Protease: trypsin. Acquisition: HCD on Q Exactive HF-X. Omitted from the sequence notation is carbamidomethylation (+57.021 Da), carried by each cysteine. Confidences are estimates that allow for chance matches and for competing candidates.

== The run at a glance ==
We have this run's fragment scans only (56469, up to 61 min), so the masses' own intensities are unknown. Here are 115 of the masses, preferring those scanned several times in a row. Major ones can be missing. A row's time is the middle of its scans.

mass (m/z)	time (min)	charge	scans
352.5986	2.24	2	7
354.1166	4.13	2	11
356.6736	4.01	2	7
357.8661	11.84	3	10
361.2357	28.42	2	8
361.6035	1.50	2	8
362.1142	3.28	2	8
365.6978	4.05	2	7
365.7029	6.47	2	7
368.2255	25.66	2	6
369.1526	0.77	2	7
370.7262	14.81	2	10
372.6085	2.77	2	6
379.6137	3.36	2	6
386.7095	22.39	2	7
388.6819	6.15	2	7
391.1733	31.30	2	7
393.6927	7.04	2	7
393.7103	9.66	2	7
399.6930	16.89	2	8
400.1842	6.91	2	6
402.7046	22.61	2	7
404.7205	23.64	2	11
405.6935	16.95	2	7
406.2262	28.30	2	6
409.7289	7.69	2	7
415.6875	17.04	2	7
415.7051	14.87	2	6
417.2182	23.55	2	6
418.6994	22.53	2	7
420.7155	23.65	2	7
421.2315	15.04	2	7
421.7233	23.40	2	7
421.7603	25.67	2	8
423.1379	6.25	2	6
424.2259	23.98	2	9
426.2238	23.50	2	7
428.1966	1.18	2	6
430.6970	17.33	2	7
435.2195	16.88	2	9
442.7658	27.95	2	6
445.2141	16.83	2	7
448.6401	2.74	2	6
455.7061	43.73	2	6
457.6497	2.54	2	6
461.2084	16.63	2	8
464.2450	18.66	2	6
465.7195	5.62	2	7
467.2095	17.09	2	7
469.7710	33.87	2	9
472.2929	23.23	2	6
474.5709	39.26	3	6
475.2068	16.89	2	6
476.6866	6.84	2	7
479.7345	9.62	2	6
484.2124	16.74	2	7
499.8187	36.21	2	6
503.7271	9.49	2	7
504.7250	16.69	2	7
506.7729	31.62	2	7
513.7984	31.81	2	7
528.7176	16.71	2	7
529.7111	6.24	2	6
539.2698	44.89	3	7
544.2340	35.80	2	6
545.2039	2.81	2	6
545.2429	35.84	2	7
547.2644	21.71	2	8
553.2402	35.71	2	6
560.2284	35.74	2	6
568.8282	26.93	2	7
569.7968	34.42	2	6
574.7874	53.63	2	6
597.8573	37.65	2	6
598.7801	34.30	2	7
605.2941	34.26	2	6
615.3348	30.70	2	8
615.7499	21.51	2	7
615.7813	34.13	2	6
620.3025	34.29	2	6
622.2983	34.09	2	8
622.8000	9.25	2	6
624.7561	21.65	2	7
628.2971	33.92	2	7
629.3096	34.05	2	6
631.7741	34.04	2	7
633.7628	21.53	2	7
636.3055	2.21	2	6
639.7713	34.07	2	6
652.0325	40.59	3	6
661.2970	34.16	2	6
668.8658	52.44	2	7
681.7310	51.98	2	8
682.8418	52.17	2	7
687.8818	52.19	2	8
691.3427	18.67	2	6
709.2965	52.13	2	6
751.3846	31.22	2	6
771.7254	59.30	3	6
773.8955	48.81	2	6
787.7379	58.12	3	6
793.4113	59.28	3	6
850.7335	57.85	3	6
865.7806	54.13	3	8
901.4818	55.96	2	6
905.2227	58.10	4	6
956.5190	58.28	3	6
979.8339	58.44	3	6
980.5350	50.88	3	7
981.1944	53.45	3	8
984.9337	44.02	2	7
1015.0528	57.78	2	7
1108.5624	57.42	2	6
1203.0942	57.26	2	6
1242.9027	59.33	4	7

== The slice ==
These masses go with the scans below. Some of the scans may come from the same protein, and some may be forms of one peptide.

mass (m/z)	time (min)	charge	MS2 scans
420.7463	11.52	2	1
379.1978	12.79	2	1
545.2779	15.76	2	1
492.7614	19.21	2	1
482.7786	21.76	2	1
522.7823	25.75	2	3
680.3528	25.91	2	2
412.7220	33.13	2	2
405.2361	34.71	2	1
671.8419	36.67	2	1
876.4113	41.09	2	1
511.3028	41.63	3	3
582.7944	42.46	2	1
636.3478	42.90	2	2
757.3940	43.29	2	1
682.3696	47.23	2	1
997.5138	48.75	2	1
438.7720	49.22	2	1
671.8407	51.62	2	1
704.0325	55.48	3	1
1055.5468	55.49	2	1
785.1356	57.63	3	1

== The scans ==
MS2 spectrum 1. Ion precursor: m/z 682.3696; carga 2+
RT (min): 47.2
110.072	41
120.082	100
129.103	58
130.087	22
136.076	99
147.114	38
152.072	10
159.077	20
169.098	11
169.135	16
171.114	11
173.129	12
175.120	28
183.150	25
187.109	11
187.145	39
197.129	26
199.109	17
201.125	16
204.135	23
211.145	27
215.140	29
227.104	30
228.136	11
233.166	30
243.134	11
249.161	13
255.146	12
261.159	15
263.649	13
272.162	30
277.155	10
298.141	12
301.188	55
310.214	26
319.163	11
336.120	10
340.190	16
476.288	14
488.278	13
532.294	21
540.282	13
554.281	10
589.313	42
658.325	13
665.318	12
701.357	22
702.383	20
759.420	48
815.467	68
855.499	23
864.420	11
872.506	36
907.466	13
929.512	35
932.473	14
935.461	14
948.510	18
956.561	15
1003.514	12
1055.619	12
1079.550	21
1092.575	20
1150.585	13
Ion assignments: y1 175.120; y4 476.288; y7 815.467; y8 929.512; y9 1092.575; b2 159.077; b3 272.162; int. PLE 340.190; imm. Y 136.076
Sequence: SALYNPLELSTR [very strong]

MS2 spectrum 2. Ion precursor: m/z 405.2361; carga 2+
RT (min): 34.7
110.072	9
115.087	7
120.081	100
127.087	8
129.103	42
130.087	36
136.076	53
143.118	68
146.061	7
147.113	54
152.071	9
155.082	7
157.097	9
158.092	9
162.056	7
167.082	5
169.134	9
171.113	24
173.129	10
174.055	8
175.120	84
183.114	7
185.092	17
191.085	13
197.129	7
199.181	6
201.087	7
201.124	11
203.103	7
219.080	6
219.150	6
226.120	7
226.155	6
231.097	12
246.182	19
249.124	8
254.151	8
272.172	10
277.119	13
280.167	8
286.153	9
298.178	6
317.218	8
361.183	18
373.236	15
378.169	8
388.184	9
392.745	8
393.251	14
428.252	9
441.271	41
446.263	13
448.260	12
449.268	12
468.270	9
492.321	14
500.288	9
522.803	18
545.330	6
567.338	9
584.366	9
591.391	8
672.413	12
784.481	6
Ion assignments: y1 147.113; y2 246.182; y3 393.251; y4 492.321; y5 591.391; b2 219.080; y1-H2O 129.103; y1-NH3 130.087; b2-CH4SO 155.082; b3-CH4SO 254.151; b5-CH4SO 500.288; a2 191.085; precursor-CH4SO++ 373.236; imm. F 120.081
Sequence: M[Oxidation]AVVFVK [very strong]

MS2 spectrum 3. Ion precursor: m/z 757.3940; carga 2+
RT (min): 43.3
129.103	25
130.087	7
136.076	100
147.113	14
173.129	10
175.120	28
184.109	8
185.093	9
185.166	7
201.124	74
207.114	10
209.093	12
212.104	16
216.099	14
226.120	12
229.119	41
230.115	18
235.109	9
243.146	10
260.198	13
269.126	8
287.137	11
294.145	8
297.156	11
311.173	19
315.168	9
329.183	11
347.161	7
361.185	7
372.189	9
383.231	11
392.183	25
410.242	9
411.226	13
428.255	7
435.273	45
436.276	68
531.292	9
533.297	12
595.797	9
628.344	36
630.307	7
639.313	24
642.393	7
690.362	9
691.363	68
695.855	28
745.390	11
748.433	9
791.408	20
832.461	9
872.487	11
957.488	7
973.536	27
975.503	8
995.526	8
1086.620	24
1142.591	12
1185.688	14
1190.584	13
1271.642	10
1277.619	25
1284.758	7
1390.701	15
Ion assignments: y1 147.113; y2 260.198; y5 533.297; y7 832.461; y8 995.526; y9 1142.591; y10 1271.642; b2 243.146; b3 372.189; y1-H2O 129.103; y1-NH3 130.087; y4-H2O 428.255; y11-H2O++ 691.363; b2-NH3 226.120; imm. Y 136.076
Sequence: NKEFYWISGEIK [very strong]
Likely also present: QTVVLTNANLAELK/2 at m/z 757.44, with b2 230.115; b3 329.183; y8 872.487; y9 973.536; y10 1086.620; y11 1185.688; y12 1284.758

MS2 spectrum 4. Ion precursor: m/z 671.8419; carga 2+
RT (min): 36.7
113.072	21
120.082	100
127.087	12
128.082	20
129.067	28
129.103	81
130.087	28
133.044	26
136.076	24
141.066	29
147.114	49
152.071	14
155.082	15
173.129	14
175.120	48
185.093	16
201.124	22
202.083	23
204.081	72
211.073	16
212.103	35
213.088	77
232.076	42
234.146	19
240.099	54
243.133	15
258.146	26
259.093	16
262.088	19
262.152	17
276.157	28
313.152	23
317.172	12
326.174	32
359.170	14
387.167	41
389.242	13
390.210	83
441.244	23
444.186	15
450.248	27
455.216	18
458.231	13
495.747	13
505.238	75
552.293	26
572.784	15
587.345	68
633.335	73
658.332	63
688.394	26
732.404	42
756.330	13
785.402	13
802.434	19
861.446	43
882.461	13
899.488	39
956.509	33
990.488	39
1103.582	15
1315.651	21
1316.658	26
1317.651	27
Ion assignments: y1 147.114; y2 276.157; y3 389.242; y5 587.345; y6 688.394; y7 802.434; y8 899.488; y8++ 450.248; y9 956.509; y10 1103.582; y10++ 552.293; b2 240.099; b3 387.167; b4 444.186; b7 756.330; y1-H2O 129.103; y1-NH3 130.087; y2-H2O 258.146; y7-NH3 785.402; y8-NH3 882.461; y8-H2O++ 441.244; a2 212.103; a3 359.170; int. PNT 313.152; imm. F 120.082
Sequence: [Gln->pyro-Glu]-QQFGPNTPTIEK [very strong]

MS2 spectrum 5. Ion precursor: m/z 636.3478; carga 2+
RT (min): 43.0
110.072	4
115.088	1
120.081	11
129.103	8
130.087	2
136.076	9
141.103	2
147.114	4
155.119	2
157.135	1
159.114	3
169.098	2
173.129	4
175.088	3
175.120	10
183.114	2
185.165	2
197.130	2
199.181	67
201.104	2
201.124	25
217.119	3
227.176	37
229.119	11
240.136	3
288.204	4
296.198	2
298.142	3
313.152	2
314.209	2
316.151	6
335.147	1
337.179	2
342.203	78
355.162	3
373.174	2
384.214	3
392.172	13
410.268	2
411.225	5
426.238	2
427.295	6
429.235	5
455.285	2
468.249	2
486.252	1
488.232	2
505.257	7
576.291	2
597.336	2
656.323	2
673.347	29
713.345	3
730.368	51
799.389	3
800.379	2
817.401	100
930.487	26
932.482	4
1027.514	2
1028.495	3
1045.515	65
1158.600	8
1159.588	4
Ion assignments: y1 175.120; y2 335.147; y3 392.172; y4 505.257; y5 576.291; y6 673.347; y6++ 337.179; y7 730.368; y8 817.401; y9 930.487; y10 1045.515; y11 1158.600; b2 227.176; b3 342.203; b4 455.285; y4-NH3 488.232; y6-NH3 656.323; y7-NH3 713.345; y8-H2O 799.389; y8-NH3 800.379; y10-NH3 1028.495; a2 199.181; a3 314.209; a4 427.295; int. PA-CO 141.103; int. PA 169.098; int. IS-CO 173.129; int. IS-H2O 183.114; int. IS 201.124; int. LD 229.119; int. DIS-H2O 298.142; int. SGPA 313.152; int. DIS 316.151; int. DISG 373.174; int. LDIS 429.235
Sequence: ILDISGPALGCR [very strong]

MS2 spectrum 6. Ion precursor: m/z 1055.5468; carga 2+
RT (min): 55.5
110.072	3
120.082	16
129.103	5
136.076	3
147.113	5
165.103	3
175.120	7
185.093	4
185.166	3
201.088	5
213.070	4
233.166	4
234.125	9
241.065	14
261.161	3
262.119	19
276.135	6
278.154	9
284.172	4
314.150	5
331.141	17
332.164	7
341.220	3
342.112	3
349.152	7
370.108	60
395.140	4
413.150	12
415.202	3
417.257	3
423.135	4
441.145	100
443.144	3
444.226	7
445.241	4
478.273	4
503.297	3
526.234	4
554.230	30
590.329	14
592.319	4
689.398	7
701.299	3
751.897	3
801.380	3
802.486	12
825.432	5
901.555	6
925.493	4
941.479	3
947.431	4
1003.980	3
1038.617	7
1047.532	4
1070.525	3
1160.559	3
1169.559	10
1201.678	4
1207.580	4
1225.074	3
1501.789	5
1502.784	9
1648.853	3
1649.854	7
Ion assignments: y1 175.120; y4 503.297; y5 590.329; y6 689.398; y7 802.486; y8 901.555; y9 1038.617; y10 1201.678; y13 1501.789; y14 1648.853; b2 262.119; b3 349.152; b3-H2O 331.141; b4-H2O 444.226; a2 234.125; imm. H 110.072; imm. F 120.082; imm. Y 136.076; y13 M+1 1502.784
Sequence: NFSLFGNEYHVLVSSLQR [very strong]

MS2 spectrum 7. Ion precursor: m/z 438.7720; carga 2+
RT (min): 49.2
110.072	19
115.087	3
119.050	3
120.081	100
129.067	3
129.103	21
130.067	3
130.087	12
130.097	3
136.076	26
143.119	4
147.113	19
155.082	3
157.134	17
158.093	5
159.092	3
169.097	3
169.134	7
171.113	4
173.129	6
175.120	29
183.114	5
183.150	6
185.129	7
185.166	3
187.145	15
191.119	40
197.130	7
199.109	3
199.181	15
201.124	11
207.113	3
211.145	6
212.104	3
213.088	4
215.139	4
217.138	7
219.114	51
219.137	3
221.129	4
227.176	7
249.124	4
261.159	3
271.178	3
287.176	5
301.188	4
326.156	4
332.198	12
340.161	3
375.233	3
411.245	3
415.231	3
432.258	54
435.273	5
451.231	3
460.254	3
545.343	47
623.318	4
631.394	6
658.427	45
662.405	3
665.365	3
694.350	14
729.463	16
Ion assignments: y1 175.120; y3 375.233; y4 432.258; y5 545.343; y6 658.427; y7 729.463; b2 219.114; b3 332.198; y1-NH3 158.093; y2-NH3 271.178; y4-NH3 415.231; a2 191.119; int. LG-CO 143.119; int. AL-CO 157.134; int. LG 171.113; int. SL-CO 173.129; int. SL-H2O 183.114; int. AL 185.129; int. LL-CO 199.181; int. SL 201.124; int. LL 227.176; imm. F 120.081
Sequence: FALLGSLR [very strong]

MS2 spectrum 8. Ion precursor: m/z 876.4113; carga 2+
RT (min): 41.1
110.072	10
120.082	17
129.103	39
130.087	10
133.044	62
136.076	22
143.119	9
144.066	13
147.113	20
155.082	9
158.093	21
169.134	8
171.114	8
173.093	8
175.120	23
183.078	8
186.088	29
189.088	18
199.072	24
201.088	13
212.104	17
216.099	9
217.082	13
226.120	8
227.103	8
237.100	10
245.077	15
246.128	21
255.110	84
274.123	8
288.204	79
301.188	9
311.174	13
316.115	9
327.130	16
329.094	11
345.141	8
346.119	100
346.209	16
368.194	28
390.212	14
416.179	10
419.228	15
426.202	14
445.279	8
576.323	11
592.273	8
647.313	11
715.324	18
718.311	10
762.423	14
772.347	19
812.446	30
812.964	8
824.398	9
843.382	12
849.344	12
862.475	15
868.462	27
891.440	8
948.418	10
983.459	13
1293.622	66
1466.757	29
Ion assignments: y1 147.113; y3 346.209; y4 445.279; y5 576.323; y8 983.459; y11 1293.622; y11++ 647.313; b2 186.088; b3 346.119; y1-H2O 129.103; y1-NH3 130.087; y7-NH3++ 426.202; b3-NH3 329.094; a2 158.093; int. PNV 311.174; int. PNVDYE 718.311; imm. C(cam) 133.044; imm. Y 136.076
Sequence: NACLPNVDYEMVAQK [very strong]

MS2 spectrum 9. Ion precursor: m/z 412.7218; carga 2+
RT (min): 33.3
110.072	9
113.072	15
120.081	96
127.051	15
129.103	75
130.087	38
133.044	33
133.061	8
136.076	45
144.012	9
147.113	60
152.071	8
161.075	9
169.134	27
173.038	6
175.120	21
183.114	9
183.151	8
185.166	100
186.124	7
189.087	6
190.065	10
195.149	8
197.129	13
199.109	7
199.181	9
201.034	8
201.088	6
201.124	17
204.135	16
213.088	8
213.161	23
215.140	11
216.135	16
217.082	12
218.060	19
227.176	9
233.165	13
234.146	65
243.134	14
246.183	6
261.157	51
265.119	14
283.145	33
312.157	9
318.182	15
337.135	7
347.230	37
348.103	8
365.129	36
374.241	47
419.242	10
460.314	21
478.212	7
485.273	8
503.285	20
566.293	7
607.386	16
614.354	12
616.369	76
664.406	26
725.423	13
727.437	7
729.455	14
Ion assignments: y1 147.113; y2 234.146; y3 347.230; y4 460.314; y5 607.386; y6 664.406; b2 218.060; b3 365.129; b4 478.212; y1-H2O 129.103; y1-NH3 130.087; y2-H2O 216.135; a1 133.044; a2 190.065; a3 337.135; int. GFL 318.182; imm. F 120.081
Sequence: CGFLLSK [very strong]

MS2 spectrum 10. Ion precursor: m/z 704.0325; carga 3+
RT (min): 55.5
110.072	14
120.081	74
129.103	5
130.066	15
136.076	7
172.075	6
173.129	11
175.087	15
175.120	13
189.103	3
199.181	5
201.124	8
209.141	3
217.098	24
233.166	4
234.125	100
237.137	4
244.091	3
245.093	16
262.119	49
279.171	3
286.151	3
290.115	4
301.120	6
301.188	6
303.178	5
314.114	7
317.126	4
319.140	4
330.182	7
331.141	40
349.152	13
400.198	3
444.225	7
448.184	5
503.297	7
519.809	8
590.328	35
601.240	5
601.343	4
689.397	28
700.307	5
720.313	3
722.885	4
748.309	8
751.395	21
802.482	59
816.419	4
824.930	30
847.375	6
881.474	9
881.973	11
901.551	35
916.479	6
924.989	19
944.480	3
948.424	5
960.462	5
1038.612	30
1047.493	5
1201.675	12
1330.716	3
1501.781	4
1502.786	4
Same neutral mass as scan 6, in a different charge state and at about the same time. Recurring here: that scan's y4, y5, y6, y7, y8, y9, y10 and y13.
Ion assignments: y1 175.120; y2 303.178; y4 503.297; y5 590.328; y6 689.397; y7 802.482; y8 901.551; y9 1038.612; y9++ 519.809; y10 1201.675; y10++ 601.343; y11 1330.716; y12++ 722.885; y13 1501.781; y13++ 751.395; y14++ 824.930; y15++ 881.474; y16++ 924.989; b2 262.119; b3 349.152; y2-NH3 286.151; y14-NH3++ 816.419; y16-NH3++ 916.479; b2-NH3 245.093; b3-H2O 331.141; b4-H2O 444.225; a2 234.125; int. GN 172.075; int. SL-CO 173.129; int. SL 201.124; int. HV-CO 209.141; int. HV 237.137; int. FGN 319.140; int. YHV 400.198; int. FGNE 448.184; imm. H 110.072; imm. F 120.081; imm. Y 136.076; y15++ M+1 881.973; y13 M+1 1502.786
Sequence: NFSLFGNEYHVLVSSLQR [very strong]

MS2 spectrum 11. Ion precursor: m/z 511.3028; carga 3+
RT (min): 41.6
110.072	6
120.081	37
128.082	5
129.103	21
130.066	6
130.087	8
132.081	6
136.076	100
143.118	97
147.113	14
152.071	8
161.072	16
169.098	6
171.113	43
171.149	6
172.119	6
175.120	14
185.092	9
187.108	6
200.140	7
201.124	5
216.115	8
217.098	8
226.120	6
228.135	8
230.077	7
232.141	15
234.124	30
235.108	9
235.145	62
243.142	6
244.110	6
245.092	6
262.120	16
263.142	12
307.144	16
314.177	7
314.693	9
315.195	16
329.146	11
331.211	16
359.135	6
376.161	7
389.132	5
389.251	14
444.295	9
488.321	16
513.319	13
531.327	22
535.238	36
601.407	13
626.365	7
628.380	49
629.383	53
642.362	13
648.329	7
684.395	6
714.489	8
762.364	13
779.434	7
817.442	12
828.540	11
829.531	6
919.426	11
Ion assignments: y1 147.113; y3 389.251; y4 488.321; y5 601.407; y6 714.489; y7 828.540; b2 263.142; y1-H2O 129.103; y1-NH3 130.087; b12-H2O++ 684.395; a2 235.145; int. VDN 329.146; imm. Y 136.076
Sequence: YVVDNLNLIVNKK [very strong]

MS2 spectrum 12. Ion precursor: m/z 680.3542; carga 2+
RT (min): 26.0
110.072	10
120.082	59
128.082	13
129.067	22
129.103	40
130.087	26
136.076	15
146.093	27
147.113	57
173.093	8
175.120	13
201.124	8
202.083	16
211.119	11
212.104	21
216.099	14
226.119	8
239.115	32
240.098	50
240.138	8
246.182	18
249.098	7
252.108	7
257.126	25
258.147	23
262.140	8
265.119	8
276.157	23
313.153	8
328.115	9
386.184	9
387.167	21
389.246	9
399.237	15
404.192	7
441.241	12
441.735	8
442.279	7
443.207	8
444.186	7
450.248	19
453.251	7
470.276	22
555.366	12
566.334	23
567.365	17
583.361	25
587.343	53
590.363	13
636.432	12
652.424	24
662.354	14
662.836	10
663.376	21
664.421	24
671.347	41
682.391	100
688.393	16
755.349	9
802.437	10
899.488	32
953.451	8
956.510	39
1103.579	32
Compared with scan 4, this peptide measures about 17.02 Da heavier. The peaks in common include that scan's y3, y5, y6, y7, y8, y8++, y9 and y10. Moved by the same mass: that scan's b2 to 257.126, b3 to 404.192.
Ion assignments: y1 147.113; y2 276.157; y3 389.246; y5 587.343; y6 688.393; y7 802.437; y8 899.488; y8++ 450.248; y9 956.510; y10 1103.579; b2 257.126; b3 404.192; y1-H2O 129.103; y1-NH3 130.087; y2-H2O 258.147; y8-H2O++ 441.241; y8-NH3++ 441.735; b2-H2O 239.115; b2-NH3 240.098; b3-H2O 386.184; b3-NH3 387.167; b4-H2O 443.207; b4-NH3 444.186; b7-H2O 755.349; b9-H2O 953.451; precursor-H2O++ 671.347; int. PN 212.104; int. NT 216.099; int. PNT 313.153; imm. F 120.082
Sequence: QQFGPNTPTIEK [very strong]

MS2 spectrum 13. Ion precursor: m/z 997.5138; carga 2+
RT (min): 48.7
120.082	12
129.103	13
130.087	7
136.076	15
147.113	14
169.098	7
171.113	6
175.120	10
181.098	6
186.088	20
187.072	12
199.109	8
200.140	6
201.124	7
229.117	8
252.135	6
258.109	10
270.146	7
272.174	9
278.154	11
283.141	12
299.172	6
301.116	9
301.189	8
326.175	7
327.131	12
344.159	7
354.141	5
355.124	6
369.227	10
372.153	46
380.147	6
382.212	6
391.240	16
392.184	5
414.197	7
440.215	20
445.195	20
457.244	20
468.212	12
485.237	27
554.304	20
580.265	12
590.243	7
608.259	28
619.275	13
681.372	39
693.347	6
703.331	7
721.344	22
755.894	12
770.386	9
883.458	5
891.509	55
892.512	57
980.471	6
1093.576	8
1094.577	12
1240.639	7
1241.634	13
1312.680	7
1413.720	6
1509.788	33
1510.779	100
Ion assignments: y1 175.120; y2 272.174; y7 681.372; y9 891.509; y11 1093.576; y12 1240.639; y15 1509.788; b2 187.072; b3 258.109; b4 372.153; b5 485.237; b4-H2O 354.141; b4-NH3 355.124; b5-NH3 468.212; a4 344.159; a5 457.244; int. PGP 252.135; int. PTA 270.146; int. ANI 299.172; int. DAN 301.116; int. DPL 326.175; int. DANI 414.197; int. PTAFSD 619.275; imm. F 120.082; y9 M+1 892.512
Sequence: ADANIPTAFSDPLPGPSAPR [very strong]

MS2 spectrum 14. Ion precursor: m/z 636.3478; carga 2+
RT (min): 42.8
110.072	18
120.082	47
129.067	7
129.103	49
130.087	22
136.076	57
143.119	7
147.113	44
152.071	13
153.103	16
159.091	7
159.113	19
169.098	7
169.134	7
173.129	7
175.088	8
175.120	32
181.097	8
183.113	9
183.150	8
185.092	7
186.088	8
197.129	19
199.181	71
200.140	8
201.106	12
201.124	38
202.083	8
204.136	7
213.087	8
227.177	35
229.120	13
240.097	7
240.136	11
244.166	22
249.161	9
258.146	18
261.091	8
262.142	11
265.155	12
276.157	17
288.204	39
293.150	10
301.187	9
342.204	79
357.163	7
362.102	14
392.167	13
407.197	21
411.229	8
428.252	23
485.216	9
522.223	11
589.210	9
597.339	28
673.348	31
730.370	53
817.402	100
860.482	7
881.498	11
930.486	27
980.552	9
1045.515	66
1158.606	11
The same precursor as scan 5 and at about the same time. Recurring here: scan 5's b3, y1, y6, y7, y8, y9, y10 and y11.
Ion assignments: y1 175.120; y6 673.348; y7 730.370; y8 817.402; y9 930.486; y10 1045.515; y11 1158.606; b2 227.177; b3 342.204; a2 199.181; int. ISG-H2O 240.136; int. ISG 258.146
Sequence: ILDISGPALGCR [very strong]

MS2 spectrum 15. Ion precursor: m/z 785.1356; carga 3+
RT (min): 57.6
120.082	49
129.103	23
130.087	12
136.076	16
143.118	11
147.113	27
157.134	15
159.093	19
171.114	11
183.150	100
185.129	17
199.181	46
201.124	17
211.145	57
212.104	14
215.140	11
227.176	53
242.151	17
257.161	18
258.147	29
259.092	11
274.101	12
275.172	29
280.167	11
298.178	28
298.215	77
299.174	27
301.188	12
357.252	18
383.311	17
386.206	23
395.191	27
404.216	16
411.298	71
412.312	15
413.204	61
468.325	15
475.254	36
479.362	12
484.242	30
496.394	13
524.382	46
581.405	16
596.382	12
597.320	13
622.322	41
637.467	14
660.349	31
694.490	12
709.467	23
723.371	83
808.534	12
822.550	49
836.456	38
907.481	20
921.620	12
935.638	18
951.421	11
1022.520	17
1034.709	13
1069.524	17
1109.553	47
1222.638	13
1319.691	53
Ion assignments: y1 147.113; y2 275.172; y3 404.216; y4 475.254; y5 622.322; y6 723.371; y7 836.456; y9 1022.520; y10 1109.553; y11 1222.638; y12 1319.691; y12++ 660.349; b2 227.176; b3 298.215; b4 411.298; b5 524.382; b6 637.467; b8 822.550; b9 935.638; b10 1034.709; y1-H2O 129.103; y1-NH3 130.087; y2-H2O 257.161; y2-NH3 258.147; y3-H2O 386.206; a2 199.181; int. GL-CO 143.118; int. LA-CO 157.134; int. GL 171.114; int. PL-CO 183.150; int. LA 185.129; int. LS 201.124; int. PL 211.145; int. IT 215.140; int. LQ 242.151; int. PLS-H2O 280.167; int. PLS 298.178; int. LQG 299.174; int. PLSD 413.204; int. PLSDA 484.242; imm. F 120.082
Sequence: LLALILQGLVPLSDAITFAEQK [very strong]

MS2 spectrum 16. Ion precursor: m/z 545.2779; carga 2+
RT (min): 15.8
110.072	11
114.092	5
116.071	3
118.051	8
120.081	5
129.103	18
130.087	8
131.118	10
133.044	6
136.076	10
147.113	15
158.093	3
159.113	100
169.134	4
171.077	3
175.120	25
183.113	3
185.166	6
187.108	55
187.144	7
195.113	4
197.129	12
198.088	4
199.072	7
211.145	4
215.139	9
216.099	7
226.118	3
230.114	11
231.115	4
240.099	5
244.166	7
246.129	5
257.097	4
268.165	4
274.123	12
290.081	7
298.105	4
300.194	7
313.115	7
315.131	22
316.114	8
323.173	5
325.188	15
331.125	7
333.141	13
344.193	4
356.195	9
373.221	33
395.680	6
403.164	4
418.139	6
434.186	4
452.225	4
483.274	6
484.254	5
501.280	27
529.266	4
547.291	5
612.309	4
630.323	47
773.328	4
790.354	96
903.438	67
Ion assignments: y1 175.120; y3 373.221; y4 501.280; y5 630.323; y6 790.354; y6++ 395.680; y7 903.438; y7++ 452.225; b2 187.108; b3 300.194; y1-NH3 158.093; y3-NH3 356.195; y4-H2O 483.274; y4-NH3 484.254; y5-H2O 612.309; y6-NH3 773.328; a2 159.113; int. QP 226.118; int. IC-CO 246.129; int. IC 274.123; int. CE 290.081; int. ICE 403.164; int. CEQ 418.139; imm. C(cam) 133.044
Sequence: SVICEQPTR [very strong]

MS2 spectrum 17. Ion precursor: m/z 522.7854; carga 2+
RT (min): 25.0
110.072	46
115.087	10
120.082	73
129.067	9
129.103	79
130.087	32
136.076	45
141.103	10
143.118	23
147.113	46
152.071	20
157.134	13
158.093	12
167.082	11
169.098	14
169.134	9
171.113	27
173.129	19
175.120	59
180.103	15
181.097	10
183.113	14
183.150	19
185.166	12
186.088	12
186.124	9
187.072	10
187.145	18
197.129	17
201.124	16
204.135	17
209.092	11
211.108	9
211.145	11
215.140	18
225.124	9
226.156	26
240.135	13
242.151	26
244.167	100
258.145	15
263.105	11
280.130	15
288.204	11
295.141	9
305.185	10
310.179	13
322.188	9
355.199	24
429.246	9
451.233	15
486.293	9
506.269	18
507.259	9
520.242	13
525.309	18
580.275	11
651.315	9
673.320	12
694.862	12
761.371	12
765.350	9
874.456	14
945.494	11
Ion assignments: y1 147.113; y6 761.371; y7 874.456; y8 945.494; b2 171.113; y1-H2O 129.103; y1-NH3 130.087; y2-H2O 258.145; a2 143.118
Sequence: VALNEELEK [strong]

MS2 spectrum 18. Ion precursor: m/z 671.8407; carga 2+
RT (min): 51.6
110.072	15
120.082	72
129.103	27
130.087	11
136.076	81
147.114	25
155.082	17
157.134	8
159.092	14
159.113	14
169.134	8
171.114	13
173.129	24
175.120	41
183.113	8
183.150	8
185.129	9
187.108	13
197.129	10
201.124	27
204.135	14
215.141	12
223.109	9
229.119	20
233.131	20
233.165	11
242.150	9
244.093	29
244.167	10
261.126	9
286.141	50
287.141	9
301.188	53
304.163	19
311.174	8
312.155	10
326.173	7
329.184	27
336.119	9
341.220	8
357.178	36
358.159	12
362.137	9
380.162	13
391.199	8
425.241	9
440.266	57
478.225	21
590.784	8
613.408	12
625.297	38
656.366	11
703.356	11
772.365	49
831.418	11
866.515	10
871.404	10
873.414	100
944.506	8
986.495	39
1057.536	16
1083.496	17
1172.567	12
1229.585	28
Ion assignments: y1 175.120; y2 304.163; y3 391.199; y4 478.225; y5 625.297; y6 772.365; y7 873.414; y8 986.495; y9 1057.536; y10 1172.567; y11 1229.585; b2 171.114; b3 286.141; b4 357.178; a4 329.184; int. AL-CO 157.134; int. AL 185.129; int. LT-H2O 197.129; int. LT 215.141; int. GDA 244.093; imm. F 120.082
Sequence: IGDALTFFSSER [very strong]

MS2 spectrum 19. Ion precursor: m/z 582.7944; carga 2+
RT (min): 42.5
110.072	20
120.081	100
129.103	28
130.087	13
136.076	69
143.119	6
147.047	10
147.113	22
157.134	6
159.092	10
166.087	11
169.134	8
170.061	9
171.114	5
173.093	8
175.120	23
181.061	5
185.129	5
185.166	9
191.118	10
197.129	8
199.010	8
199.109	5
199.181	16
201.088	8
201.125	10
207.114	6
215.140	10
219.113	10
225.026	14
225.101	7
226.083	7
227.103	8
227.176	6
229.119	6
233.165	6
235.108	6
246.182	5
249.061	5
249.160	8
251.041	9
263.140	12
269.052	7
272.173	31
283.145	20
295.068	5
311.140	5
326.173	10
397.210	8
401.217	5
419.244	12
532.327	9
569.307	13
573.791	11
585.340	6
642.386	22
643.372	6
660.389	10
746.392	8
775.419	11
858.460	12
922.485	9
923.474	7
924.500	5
Ion assignments: y1 166.087; y2 263.140; y3 419.244; y4 532.327; y5 660.389; y6 775.419; y7 922.485; b2-H2O 225.101; b2-NH3 226.083; precursor-H2O++ 573.791; imm. F 120.081
Sequence: QNFDQIRPF [very strong]

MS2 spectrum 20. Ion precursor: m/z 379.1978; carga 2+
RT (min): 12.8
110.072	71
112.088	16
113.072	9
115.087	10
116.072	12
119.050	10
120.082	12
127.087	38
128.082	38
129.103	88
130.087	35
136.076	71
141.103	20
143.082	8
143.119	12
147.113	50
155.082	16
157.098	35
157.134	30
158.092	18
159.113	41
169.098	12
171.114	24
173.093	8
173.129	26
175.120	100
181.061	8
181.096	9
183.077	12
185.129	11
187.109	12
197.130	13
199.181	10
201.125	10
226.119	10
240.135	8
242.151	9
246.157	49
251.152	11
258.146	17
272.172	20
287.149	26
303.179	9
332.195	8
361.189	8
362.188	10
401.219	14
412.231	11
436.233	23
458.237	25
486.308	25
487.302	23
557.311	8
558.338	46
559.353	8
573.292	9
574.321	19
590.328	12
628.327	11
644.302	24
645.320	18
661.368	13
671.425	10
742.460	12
Ion assignments: y1 175.120; y2 246.157; y4 458.237; y6 644.302; b2 171.114; y1-NH3 158.092; a2 143.119; imm. R-NH3 112.088
Sequence: LGEPDAR [very strong]

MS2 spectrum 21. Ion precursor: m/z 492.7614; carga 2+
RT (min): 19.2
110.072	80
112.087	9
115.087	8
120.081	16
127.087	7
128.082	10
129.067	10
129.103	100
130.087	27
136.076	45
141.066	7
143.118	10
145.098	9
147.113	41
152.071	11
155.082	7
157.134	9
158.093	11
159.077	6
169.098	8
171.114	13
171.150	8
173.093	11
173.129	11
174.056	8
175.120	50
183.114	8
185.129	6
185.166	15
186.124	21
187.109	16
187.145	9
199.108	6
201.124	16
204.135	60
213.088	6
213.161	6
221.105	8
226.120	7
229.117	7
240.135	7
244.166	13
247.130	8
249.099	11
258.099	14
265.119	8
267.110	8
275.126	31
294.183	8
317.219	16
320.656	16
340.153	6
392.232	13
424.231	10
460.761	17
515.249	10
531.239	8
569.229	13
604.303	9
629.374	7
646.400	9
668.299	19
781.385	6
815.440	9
Ion assignments: y1 147.113; y2 204.135; y3 317.219; y7++ 424.231; b2 275.126; b4 569.229; b5 668.299; b6 781.385; y1-H2O 129.103; y1-NH3 130.087; y2-H2O 186.124; y2-NH3 187.109; y7-CH4SO++ 392.232; b5-CH4SO 604.303; a2 247.130; precursor-CH4SO++ 460.761; int. HM[Oxidation]FV 531.239; imm. H 110.072; imm. F 120.081
Sequence: HHM[Oxidation]FVIGK [very strong]

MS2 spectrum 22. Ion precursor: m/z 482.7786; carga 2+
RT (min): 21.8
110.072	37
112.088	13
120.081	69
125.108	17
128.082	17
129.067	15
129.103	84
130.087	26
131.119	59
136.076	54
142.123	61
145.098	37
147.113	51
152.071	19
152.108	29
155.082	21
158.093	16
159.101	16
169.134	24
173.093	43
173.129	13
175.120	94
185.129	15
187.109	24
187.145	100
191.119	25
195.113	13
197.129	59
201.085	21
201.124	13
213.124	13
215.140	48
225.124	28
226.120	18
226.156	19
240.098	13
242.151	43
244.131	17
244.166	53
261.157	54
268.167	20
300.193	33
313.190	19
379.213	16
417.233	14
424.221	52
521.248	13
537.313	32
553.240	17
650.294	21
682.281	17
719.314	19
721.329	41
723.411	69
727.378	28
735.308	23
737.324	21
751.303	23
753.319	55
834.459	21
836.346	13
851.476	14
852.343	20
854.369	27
Ion assignments: y1 147.113; y2 261.157; y3 424.221; y6 723.411; b2 242.151; y1-H2O 129.103; y1-NH3 130.087; y2-NH3 244.131; y7-H2O++ 417.233; b2-NH3 225.124; int. SVL 300.193; imm. Y 136.076
Sequence: IQSVLYNK [very strong]

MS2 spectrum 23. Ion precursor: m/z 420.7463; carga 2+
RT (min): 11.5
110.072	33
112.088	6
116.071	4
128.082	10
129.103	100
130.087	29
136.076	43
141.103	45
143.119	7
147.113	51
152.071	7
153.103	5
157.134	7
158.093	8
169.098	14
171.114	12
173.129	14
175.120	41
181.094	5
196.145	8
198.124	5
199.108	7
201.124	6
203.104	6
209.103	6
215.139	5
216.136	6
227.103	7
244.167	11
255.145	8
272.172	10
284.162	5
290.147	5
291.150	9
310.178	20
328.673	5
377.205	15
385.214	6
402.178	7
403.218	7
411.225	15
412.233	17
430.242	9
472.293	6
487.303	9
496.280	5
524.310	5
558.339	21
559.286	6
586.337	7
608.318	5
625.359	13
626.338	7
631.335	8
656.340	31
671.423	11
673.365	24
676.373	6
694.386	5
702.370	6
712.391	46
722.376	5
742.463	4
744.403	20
Ion assignments: y1 147.113; y2 310.178; y3 411.225; y4 524.310; y5 625.359; y6 712.391; b2 216.136; b6 694.386; y1-H2O 129.103; y1-NH3 130.087; b2-H2O 198.124; b2-NH3 199.108; b6-H2O 676.373; precursor-NH3++ 412.233; int. STLT 403.218; imm. Y 136.076
Sequence: KSTLTYK [very strong]

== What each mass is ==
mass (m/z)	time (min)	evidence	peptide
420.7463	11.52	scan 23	KSTLTYK
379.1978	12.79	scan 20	LGEPDAR
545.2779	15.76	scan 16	SVICEQPTR
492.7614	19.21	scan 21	HHM[Oxidation]FVIGK
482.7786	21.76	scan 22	IQSVLYNK
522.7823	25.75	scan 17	VALNEELEK
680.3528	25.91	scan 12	QQFGPNTPTIEK
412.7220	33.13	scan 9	CGFLLSK
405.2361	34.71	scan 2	M[Oxidation]AVVFVK
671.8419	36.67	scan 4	[Gln->pyro-Glu]-QQFGPNTPTIEK
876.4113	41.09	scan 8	NACLPNVDYEMVAQK
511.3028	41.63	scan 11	YVVDNLNLIVNKK
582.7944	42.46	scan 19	QNFDQIRPF
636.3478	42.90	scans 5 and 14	ILDISGPALGCR
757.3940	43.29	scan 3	NKEFYWISGEIK
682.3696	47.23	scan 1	SALYNPLELSTR
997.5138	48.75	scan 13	ADANIPTAFSDPLPGPSAPR
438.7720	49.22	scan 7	FALLGSLR
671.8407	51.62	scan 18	IGDALTFFSSER
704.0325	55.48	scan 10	NFSLFGNEYHVLVSSLQR
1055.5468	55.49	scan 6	NFSLFGNEYHVLVSSLQR
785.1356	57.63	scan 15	LLALILQGLVPLSDAITFAEQK